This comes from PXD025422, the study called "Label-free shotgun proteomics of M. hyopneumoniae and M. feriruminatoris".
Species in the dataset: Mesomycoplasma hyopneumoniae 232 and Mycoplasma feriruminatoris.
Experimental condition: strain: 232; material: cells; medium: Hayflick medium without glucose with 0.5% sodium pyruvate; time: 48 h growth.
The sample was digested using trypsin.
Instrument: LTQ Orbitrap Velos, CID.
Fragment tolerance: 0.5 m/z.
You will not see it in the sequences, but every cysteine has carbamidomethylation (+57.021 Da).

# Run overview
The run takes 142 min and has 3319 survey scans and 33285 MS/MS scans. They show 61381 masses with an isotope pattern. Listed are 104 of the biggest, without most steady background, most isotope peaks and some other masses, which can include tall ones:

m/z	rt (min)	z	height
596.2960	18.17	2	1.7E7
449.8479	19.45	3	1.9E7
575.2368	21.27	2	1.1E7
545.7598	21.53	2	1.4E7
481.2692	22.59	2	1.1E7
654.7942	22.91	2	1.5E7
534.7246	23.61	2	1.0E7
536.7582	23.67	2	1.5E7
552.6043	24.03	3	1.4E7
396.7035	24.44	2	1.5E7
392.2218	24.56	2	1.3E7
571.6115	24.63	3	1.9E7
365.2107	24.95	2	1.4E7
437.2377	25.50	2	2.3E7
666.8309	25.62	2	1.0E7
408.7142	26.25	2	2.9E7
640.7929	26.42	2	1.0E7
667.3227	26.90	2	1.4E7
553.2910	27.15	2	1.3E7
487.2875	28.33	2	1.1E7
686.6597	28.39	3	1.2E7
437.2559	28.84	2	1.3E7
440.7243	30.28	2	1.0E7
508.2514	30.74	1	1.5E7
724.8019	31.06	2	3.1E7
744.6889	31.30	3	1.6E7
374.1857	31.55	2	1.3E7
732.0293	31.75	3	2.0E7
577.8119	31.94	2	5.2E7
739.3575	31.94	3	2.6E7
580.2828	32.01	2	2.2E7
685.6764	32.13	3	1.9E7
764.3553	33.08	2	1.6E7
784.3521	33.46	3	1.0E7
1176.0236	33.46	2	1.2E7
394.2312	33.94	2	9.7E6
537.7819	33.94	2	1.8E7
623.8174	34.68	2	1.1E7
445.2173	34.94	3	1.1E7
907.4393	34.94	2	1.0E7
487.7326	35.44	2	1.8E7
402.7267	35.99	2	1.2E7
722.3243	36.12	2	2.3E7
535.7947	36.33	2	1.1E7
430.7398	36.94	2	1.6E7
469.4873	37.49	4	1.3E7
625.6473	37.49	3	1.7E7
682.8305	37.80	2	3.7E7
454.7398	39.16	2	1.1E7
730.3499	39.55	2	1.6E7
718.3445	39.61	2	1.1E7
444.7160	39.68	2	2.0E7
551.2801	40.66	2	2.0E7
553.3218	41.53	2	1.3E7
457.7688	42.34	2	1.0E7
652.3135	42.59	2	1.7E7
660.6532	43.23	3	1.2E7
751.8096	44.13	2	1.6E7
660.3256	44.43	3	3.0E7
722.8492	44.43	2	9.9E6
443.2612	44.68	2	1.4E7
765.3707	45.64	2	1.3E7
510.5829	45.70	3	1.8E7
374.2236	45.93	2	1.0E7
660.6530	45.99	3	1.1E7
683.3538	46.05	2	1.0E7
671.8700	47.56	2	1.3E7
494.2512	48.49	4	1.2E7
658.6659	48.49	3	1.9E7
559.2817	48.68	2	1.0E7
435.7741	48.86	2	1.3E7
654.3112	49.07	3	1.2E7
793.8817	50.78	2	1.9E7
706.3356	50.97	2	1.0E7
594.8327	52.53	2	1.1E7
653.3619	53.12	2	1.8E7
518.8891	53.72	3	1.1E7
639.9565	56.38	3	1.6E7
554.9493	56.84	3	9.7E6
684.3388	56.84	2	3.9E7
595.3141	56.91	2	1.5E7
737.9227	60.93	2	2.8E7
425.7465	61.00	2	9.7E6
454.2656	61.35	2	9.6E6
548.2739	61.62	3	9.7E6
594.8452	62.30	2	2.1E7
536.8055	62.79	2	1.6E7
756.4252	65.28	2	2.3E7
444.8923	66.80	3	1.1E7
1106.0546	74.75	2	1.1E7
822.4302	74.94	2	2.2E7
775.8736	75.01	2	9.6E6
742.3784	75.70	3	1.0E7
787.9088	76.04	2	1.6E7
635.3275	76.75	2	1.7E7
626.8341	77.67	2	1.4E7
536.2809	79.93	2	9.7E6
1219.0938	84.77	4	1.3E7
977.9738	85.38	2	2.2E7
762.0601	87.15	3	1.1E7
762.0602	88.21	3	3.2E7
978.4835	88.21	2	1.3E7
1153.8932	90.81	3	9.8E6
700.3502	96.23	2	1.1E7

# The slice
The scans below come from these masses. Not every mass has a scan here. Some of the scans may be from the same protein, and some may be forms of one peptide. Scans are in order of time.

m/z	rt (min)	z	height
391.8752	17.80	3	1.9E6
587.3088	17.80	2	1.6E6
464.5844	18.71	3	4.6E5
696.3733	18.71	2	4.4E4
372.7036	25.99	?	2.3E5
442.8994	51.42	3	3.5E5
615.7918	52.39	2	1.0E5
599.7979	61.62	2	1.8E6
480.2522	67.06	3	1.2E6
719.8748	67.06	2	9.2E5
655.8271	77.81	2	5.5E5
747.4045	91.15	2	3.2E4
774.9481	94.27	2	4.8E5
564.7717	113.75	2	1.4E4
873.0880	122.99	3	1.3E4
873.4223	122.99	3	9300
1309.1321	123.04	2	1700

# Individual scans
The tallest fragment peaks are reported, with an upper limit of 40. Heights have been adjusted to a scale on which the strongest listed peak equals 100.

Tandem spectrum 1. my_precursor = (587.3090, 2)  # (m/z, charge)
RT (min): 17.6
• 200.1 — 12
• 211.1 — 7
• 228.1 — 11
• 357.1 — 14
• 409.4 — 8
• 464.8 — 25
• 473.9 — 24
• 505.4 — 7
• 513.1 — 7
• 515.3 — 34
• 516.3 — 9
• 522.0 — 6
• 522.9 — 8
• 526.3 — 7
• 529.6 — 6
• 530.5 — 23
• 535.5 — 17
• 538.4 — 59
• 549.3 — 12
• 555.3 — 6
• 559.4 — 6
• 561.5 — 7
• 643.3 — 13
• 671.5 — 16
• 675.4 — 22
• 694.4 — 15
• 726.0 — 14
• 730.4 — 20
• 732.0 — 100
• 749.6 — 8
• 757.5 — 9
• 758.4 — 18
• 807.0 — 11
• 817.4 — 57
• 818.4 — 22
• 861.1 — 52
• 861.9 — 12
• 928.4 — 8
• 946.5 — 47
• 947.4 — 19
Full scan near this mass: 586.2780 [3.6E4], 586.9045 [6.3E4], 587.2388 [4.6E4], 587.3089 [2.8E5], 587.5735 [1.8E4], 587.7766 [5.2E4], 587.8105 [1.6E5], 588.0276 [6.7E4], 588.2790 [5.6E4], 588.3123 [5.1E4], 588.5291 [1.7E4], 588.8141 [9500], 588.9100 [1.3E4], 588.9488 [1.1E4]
Interpreted peaks: y5 at 515.3, y6 +K at 643.3, y7 +S at 730.4, y8 +S at 817.4, y8²⁺ at 409.4, y9 +E at 946.5, y9²⁺ at 473.9, y10²⁺ +L at 530.5, b2 +NL at 228.1, b3 +E at 357.1, y9-H2O²⁺ at 464.8, b2-NH3 at 211.1, b5-H2O at 513.1, a2 or y2-H2O at 200.1, y9-H2O or a9 at 928.4, y5+i at 516.3, y8+i at 818.4, y9+i at 947.4
Sequence: NLESSKPEAAK
Confidence in the match: 0.99

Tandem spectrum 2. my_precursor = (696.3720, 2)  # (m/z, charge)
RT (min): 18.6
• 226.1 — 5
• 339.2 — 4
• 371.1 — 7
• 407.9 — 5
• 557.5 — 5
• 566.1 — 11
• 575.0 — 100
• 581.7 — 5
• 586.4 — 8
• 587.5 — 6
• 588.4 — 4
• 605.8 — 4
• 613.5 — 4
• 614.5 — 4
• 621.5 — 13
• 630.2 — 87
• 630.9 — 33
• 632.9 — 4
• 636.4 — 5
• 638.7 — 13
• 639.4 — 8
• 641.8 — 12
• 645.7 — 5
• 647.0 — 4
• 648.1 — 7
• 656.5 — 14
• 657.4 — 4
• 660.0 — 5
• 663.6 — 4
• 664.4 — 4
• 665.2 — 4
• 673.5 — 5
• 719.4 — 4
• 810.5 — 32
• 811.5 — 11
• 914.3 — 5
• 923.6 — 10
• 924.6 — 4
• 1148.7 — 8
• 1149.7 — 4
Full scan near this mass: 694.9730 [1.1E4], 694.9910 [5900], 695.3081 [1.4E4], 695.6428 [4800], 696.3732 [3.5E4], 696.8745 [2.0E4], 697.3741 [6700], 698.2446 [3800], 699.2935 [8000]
Interpreted peaks: y3 +PVR at 371.1, y5 +SK at 586.4, y6 +S at 673.5, y7 +H at 810.5, y8 +I at 923.6, y10 +PQ at 1148.7, y10²⁺ at 575.0, y11²⁺ +Q at 638.7, b6 at 719.4, y6-NH3 at 656.5, y10-H2O²⁺ at 566.1, b2-H2O at 226.1, y6-NH3+i at 657.4, y7+i at 811.5, y8+i at 924.6, y10+i at 1149.7
Sequence: DQPQIHSSKPVR
Confidence in the match: 0.98

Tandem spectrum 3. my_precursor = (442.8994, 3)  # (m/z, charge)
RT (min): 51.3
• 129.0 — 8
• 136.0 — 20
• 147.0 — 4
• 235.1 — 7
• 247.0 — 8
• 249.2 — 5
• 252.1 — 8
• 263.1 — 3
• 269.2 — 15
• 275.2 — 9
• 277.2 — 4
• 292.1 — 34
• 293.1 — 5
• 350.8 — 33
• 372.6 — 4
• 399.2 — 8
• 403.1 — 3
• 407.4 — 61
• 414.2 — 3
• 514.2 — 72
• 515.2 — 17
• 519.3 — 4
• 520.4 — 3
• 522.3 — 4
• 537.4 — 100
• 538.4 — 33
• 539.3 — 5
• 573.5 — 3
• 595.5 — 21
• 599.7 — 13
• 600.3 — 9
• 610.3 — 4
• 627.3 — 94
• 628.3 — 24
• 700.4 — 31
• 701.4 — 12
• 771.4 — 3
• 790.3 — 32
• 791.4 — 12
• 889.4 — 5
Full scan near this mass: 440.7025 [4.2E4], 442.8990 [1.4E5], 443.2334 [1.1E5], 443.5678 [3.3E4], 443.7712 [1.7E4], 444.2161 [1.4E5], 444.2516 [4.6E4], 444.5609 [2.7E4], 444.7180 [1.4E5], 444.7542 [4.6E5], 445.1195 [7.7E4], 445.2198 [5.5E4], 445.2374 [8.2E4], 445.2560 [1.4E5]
Interpreted peaks: y1 +K at 147.0, y2 +K at 275.2, y4 +VY at 537.4, y4²⁺ at 269.2, y5 +Y at 700.4, y5²⁺ at 350.8, y6²⁺ +L at 407.4, y9²⁺ +NFD at 595.5, b2 +HN at 252.1, b3 +F at 399.2, b4 +D at 514.2, b5 +L at 627.3, b6 +Y at 790.3, b7 +V at 889.4, y4-H2O at 519.3, b2-NH3 at 235.1, b5-NH3 at 610.3, Y immonium at 136.0, b4+i at 515.2, b5+i at 628.3, y5+i at 701.4, b6+i at 791.4
Sequence: HNFDLYVYKK
Confidence in the match: 0.99

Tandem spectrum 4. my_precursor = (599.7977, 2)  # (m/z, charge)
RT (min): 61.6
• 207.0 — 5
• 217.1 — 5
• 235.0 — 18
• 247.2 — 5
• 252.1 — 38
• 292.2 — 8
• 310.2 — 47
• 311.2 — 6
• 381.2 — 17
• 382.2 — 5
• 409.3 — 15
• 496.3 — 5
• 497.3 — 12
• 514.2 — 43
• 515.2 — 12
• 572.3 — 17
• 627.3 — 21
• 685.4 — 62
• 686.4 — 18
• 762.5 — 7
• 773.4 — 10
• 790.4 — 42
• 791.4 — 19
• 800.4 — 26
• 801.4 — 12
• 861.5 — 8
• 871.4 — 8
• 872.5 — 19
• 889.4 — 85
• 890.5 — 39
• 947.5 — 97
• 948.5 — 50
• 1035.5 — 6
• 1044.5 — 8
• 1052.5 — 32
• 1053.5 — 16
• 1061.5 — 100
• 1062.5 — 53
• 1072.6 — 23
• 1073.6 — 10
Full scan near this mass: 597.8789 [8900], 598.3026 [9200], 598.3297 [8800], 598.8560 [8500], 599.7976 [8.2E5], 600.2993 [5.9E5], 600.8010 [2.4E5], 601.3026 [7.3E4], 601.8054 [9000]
Compared with scan 3, this peptide measures about 128.10 Da lighter. Shared peaks include scan 3's b2, b4, b5, b6 and b7. Shifted by that mass: scan 3's y4 to 409.3 (y3 here), y5 to 572.3 (y4 here).
Interpreted peaks: y2 +YK at 310.2, y3 +V at 409.3, y4 +Y at 572.3, y5 +L at 685.4, y6 +D at 800.4, y7 +F at 947.5, y8 +N at 1061.5, b2 +HN at 252.1, b4 +FD at 514.2, b5 +L at 627.3, b6 +Y at 790.4, b7 +V at 889.4, b8 +Y at 1052.5, y2-H2O at 292.2, y8-NH3 at 1044.5, b2-NH3 at 235.0, b3-H2O at 381.2, b4-H2O at 496.3, b4-NH3 at 497.3, b6-NH3 at 773.4, b7-H2O at 871.4, b7-NH3 at 872.5, b8-NH3 at 1035.5, a6 at 762.5, a7 at 861.5, b4+i at 515.2, y5+i at 686.4, b6+i at 791.4, y6+i at 801.4, b7+i at 890.5, y7+i at 948.5, b8+i at 1053.5, y8+i at 1062.5
Sequence: HNFDLYVYK
Confidence in the match: 0.99

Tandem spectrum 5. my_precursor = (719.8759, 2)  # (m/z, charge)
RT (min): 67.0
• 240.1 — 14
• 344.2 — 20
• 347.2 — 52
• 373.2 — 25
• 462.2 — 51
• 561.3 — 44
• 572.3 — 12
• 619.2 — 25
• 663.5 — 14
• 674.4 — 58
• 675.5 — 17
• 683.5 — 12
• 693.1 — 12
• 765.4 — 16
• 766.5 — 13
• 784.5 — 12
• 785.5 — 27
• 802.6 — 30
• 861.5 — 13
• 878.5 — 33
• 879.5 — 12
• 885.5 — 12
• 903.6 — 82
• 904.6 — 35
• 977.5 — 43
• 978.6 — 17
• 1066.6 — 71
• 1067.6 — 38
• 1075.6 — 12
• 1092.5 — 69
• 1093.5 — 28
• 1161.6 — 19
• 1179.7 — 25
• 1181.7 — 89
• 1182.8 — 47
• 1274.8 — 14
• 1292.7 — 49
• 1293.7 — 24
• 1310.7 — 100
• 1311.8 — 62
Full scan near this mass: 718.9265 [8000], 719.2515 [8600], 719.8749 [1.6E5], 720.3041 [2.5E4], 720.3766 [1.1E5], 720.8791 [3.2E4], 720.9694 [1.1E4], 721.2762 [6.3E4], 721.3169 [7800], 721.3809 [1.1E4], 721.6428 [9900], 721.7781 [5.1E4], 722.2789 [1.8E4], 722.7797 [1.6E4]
Interpreted peaks: y3 +SIK at 347.2, y4 +D at 462.2, y5 +V at 561.3, y6 +L at 674.4, y7 +Q at 802.6, y8 +T at 903.6, y9 +Y at 1066.6, y10 +D at 1181.7, y11 +E at 1310.7, b3 +KED at 373.2, b6 +YTQ at 765.4, b7 +L at 878.5, b8 +V at 977.5, b9 +D at 1092.5, b10 +S at 1179.7, b11 +I at 1292.7, y7-H2O at 784.5, y7-NH3 at 785.5, y8-H2O at 885.5, b2-H2O at 240.1, b5-H2O at 619.2, b7-NH3 at 861.5, b9-NH3 at 1075.6, b10-H2O at 1161.6, b11-H2O at 1274.8, y6+i at 675.5, b7+i at 879.5, y8+i at 904.6, b8+i at 978.6, y9+i at 1067.6, b9+i at 1093.5, y10+i at 1182.8, y11+i at 1311.8
Sequence: KEDYTQLVDSIK
Confidence in the match: 0.99

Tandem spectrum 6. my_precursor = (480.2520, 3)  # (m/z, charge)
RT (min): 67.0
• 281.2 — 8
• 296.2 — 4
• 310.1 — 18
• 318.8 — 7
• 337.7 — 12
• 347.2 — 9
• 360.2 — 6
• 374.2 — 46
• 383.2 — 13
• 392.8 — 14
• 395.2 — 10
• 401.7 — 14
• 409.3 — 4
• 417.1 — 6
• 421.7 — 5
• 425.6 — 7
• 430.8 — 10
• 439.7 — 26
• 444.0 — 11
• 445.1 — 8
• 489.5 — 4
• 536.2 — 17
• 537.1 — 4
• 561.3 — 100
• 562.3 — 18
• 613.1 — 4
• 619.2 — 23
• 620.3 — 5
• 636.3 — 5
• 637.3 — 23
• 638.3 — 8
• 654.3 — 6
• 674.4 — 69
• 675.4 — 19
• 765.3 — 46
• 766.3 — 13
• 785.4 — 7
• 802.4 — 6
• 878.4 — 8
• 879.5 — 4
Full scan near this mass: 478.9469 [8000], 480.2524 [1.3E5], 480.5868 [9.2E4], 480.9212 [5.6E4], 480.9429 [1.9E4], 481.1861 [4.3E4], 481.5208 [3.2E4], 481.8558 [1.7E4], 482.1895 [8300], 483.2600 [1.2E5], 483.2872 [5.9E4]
Same neutral mass as scan 5, at another charge and at about the same time. Shared peaks include that scan's b6, b7, y3, y5, y6 and y7.
Interpreted peaks: y3 +SIK at 347.2, y5 +VD at 561.3, y5²⁺ at 281.2, y6 +L at 674.4, y6²⁺ at 337.7, y7 +Q at 802.4, y7²⁺ at 401.7, b4 at 536.2, b5 +T at 637.3, b6 +Q at 765.3, b6²⁺ at 383.2, b7 +L at 878.4, b7²⁺ at 439.7, y7-NH3 at 785.4, y7-H2O²⁺ at 392.8, b5-H2O at 619.2, b6-H2O²⁺ at 374.2, b7-H2O²⁺ at 430.8, b4+i at 537.1, y5+i at 562.3, b5+i at 638.3, y6+i at 675.4, b6+i at 766.3, b7+i at 879.5
Sequence: KEDYTQLVDSIK
Confidence in the match: 0.99

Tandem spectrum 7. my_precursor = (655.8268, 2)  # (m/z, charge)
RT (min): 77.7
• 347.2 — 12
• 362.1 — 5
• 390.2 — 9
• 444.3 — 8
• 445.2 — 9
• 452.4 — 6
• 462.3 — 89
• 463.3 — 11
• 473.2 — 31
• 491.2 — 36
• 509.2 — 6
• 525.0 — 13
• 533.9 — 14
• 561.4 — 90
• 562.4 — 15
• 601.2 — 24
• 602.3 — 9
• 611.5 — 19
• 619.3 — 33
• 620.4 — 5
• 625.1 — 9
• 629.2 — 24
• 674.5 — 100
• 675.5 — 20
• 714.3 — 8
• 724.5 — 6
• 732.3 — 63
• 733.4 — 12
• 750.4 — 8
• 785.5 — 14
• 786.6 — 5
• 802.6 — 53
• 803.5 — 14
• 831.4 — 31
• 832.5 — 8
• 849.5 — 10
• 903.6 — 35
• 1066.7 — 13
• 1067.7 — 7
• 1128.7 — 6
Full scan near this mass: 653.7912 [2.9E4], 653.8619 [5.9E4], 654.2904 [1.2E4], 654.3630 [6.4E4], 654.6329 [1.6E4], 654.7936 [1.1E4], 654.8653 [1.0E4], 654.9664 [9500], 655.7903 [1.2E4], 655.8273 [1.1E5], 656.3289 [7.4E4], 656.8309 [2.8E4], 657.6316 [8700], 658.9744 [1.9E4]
Against scan 6, this peptide measures about 128.10 Da lighter. Shared peaks include that scan's y3, y5, y6 and y7. Shifted by that mass: that scan's b5 to 509.2 (b4 here), b7 to 750.4 (b6 here).
Interpreted peaks: y3 +SIK at 347.2, y4 +D at 462.3, y5 +V at 561.4, y6 +L at 674.5, y7 +Q at 802.6, y8 +T at 903.6, y8²⁺ at 452.4, y9 +Y at 1066.7, y9²⁺ at 533.9, b4 at 509.2, b6 +QL at 750.4, b7 +V at 849.5, y4-H2O at 444.3, y4-NH3 at 445.2, y7-NH3 at 785.5, y9-H2O²⁺ at 525.0, b3-H2O at 390.2, b4-H2O at 491.2, b5-H2O at 619.3, b6-H2O at 732.3, b7-H2O at 831.4, y4+i at 463.3, y5+i at 562.4, y6+i at 675.5, y7-NH3+i at 786.6, y7+i at 803.5, b7-H2O+i at 832.5, y9+i at 1067.7
Sequence: EDYTQLVDSIK
Confidence in the match: 0.99

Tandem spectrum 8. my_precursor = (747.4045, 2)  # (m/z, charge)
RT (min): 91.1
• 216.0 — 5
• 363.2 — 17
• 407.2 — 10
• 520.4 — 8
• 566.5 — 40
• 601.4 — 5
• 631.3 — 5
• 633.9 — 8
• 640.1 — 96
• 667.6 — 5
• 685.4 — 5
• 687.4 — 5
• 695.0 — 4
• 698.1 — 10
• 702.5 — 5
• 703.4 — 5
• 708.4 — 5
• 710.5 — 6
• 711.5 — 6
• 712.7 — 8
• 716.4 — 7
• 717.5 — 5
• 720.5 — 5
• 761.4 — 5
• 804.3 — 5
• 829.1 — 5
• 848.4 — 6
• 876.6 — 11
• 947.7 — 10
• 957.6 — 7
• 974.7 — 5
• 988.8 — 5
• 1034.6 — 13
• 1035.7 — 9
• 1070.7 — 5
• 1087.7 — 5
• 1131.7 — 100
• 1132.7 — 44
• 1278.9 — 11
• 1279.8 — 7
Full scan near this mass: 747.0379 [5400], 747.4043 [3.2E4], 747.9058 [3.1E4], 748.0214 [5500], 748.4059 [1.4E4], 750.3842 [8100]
Interpreted peaks: y3 +FLK at 407.2, y4 +I at 520.4, y6 +QI at 761.4, y7 +D at 876.6, y8 +A at 947.7, y9 +S at 1034.6, y10 +P at 1131.7, y10²⁺ at 566.5, y11 +F at 1278.9, y11²⁺ at 640.1, b2 +TN at 216.0, b3 +F at 363.2, b9 at 974.7, b10 +I at 1087.7, b6-NH3 at 601.4, b7-NH3 at 716.4, b9-NH3 at 957.6, b10-NH3 at 1070.7, y9+i at 1035.7, y10+i at 1132.7, y11+i at 1279.8
Sequence: TNFPSADQIIFLK
Confidence in the match: 0.99

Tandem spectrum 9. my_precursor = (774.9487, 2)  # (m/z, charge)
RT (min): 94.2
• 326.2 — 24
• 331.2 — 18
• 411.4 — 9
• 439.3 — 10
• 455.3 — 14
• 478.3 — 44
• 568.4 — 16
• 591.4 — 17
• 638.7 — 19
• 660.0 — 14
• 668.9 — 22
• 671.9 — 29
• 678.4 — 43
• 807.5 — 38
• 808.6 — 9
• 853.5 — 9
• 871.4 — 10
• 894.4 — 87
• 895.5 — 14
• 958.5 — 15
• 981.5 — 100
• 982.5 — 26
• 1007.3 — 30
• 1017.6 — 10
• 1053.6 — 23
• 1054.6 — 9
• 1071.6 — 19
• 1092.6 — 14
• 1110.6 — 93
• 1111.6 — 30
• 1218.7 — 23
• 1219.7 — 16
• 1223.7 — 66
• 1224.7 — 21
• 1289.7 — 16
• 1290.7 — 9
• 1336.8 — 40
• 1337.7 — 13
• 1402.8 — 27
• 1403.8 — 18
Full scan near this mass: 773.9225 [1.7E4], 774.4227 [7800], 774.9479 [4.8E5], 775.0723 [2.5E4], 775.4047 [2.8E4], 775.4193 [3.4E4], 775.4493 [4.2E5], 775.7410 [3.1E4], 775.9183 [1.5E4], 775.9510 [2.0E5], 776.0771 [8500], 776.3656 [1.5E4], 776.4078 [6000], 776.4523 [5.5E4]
Interpreted peaks: y3 +ALK at 331.2, y4 +F at 478.3, y5 +L at 591.4, y6 +S at 678.4, y7 +E at 807.5, y8 +S at 894.4, y9 +S at 981.5, y10 +E at 1110.6, y11 +I at 1223.7, y12 +I at 1336.8, y12²⁺ at 668.9, b3 +VII at 326.2, b4 +I at 439.3, b5 +E at 568.4, b8 +SSE at 871.4, b9 +S at 958.5, b10 +L at 1071.6, b11 +F at 1218.7, b12 +A at 1289.7, b13 +L at 1402.8, y10-H2O at 1092.6, y12-H2O²⁺ at 660.0, b8-H2O at 853.5, b10-H2O at 1053.6, a4 at 411.4, y7+i at 808.6, y8+i at 895.5, y9+i at 982.5, b10-H2O+i at 1054.6, y10+i at 1111.6, b11+i at 1219.7, y11+i at 1224.7, b12+i at 1290.7, y12+i at 1337.7, b13+i at 1403.8
Sequence: VIIIESSESLFALK
Confidence in the match: 0.99

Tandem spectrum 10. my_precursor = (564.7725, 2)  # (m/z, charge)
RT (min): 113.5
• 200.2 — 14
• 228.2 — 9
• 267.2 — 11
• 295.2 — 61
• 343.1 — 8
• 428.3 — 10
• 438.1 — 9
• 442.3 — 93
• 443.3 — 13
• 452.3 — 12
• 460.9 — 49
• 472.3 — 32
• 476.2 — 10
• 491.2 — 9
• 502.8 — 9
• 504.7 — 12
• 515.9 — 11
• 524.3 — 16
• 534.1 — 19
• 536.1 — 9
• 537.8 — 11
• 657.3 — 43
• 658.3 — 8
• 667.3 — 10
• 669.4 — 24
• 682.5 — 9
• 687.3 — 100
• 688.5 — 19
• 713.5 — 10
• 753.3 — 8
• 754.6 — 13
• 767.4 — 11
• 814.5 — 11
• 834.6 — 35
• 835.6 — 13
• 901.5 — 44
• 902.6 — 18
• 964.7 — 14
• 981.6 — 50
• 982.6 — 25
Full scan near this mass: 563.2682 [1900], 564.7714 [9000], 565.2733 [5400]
Interpreted peaks: y2 +FE at 295.2, y3 +F at 442.3, y5 +SQ at 657.3, y7 +PF at 901.5, b2 +NL at 228.2, b4 +PF at 472.3, b6 +SQ at 687.3, b7 +F at 834.6, b8 +F at 981.6, b6-H2O at 669.4, a2 at 200.2, y3+i at 443.3, y5+i at 658.3, b6+i at 688.5, b7+i at 835.6, y7+i at 902.6, b8+i at 982.6
Sequence: NLPFSQFFE
Confidence in the match: 0.99

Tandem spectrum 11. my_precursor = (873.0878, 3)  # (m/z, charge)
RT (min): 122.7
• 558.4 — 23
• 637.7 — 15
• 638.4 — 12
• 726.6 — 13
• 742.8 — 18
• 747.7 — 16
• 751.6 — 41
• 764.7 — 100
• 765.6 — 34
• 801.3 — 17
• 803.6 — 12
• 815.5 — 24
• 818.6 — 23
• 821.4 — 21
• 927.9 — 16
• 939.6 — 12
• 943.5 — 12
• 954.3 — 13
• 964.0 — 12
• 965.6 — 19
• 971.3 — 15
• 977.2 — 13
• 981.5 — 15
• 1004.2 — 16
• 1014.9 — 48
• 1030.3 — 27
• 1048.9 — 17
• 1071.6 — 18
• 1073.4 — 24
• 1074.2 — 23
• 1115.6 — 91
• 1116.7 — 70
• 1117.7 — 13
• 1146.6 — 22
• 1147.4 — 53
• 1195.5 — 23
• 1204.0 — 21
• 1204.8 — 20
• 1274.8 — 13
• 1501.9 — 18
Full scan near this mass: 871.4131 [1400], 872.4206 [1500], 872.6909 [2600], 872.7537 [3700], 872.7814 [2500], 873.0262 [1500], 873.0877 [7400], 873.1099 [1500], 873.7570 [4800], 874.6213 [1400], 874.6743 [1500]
Interpreted peaks: y9 at 1115.6, y9²⁺ at 558.4, y13²⁺ at 818.6, y15²⁺ +FF at 965.6, y17²⁺ +SQ at 1073.4, y18²⁺ +F at 1146.6, y19²⁺ +P at 1195.5, b8 at 981.5, b12²⁺ at 751.6, y9+i at 1116.7
Sequence: NLPFSQFFENNYPDYGFYIIK with an M+1 precursor
Confidence in the match: 0.80
Not ruled out: NLPFSQFFEN(deam)NYPDYGFYIIK, 0.05

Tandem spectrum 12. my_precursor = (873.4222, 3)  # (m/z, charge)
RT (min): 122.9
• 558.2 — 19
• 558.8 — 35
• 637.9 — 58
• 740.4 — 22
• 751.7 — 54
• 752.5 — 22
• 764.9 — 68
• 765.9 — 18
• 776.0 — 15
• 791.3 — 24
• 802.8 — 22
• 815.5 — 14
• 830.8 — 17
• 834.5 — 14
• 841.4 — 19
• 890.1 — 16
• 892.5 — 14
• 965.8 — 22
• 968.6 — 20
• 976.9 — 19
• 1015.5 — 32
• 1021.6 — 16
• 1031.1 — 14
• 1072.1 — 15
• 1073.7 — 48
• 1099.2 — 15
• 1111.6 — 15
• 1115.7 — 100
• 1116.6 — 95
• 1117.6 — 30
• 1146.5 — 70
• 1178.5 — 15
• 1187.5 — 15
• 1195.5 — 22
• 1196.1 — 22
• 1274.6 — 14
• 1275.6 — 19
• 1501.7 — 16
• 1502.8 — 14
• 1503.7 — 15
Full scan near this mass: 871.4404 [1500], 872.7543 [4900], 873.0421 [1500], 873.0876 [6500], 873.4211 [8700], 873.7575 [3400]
Interpreted peaks: y6 at 740.4, y9 +PDY at 1115.7, y9²⁺ at 558.2, y15²⁺ at 965.8, y18²⁺ +FSQ at 1146.5, y19²⁺ +P at 1195.5, b7 at 834.5, b12 at 1501.7, b12²⁺ at 751.7, b12+i at 1502.8
Sequence: NLPFSQFFENNYPDYGFYIIK with an M+2 precursor
Confidence in the match: 0.35
Not ruled out: NLPFSQFFEN(deam)NYPDYGFYIIK with an M+1 precursor, 0.30; NLPFSQFFENN(deam)YPDYGFYIIK with an M+1 precursor, 0.20

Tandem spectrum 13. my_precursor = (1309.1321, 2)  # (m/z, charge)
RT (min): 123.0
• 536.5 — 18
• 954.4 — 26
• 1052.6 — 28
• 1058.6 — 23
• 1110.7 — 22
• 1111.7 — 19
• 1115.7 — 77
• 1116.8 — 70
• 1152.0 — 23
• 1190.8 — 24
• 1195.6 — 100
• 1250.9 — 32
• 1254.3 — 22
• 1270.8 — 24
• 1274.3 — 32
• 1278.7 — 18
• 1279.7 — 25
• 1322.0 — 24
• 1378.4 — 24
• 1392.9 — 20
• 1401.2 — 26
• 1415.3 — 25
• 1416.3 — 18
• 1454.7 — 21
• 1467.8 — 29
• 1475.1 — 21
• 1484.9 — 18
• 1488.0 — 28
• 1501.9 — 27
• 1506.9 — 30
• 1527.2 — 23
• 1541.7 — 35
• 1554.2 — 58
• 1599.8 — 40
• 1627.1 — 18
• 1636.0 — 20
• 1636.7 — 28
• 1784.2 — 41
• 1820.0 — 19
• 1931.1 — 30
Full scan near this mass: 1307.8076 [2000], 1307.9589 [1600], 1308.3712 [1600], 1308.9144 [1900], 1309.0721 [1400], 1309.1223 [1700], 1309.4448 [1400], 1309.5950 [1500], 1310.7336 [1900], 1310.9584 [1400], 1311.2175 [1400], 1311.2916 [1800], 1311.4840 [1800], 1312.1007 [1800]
Interpreted peaks: y4 at 536.5, y9 at 1115.7, y10 +Y at 1278.7, y11 +N at 1392.9, y12 +N at 1506.9, y13 +E at 1636.0, b9 at 1110.7, b12 +NNY at 1501.9, b12-NH3 at 1484.9, b9+i at 1111.7
Sequence: NLPFSQFFENNYPDYGFYIIK with an M+1 precursor
Confidence in the match: 0.70
Not ruled out: NLPFSQFFEN(deam)NYPDYGFYIIK, 0.15; NLPFSQFFENN(deam)YPDYGFYIIK, 0.05

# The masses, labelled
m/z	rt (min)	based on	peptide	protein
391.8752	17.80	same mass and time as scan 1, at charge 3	NLESSKPEAAK	mhp385
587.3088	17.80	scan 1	NLESSKPEAAK	mhp385
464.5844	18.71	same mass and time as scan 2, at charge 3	DQPQIHSSKPVR	mhp385
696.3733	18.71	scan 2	DQPQIHSSKPVR	mhp385
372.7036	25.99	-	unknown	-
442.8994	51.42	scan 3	HNFDLYVYKK	mhp385
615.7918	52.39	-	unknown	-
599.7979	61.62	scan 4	HNFDLYVYK	mhp385
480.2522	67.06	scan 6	KEDYTQLVDSIK	mhp385
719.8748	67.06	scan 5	KEDYTQLVDSIK	mhp385
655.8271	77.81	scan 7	EDYTQLVDSIK	mhp385
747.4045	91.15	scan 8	TNFPSADQIIFLK	mhp385
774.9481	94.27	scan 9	VIIIESSESLFALK	mhp385
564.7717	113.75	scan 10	NLPFSQFFE	mhp385
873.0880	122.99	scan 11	NLPFSQFFENNYPDYGFYIIK with an M+1 precursor (uncertain)	mhp385
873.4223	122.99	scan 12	NLPFSQFFENNYPDYGFYIIK with an M+2 precursor (uncertain)	mhp385
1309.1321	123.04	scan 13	NLPFSQFFENNYPDYGFYIIK with an M+1 precursor (uncertain)	mhp385

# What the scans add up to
- Scans 1, 2, 3, 4, 5, 6, 7, 8, 9, 10, 11, 12 and 13: 10 peptides of Uncharacterized protein (mhp385, Q600R9, Mesomycoplasma hyopneumoniae). These scans cover residues 834-858, 876-896, 900-910 and 953-988 of its 988 residues.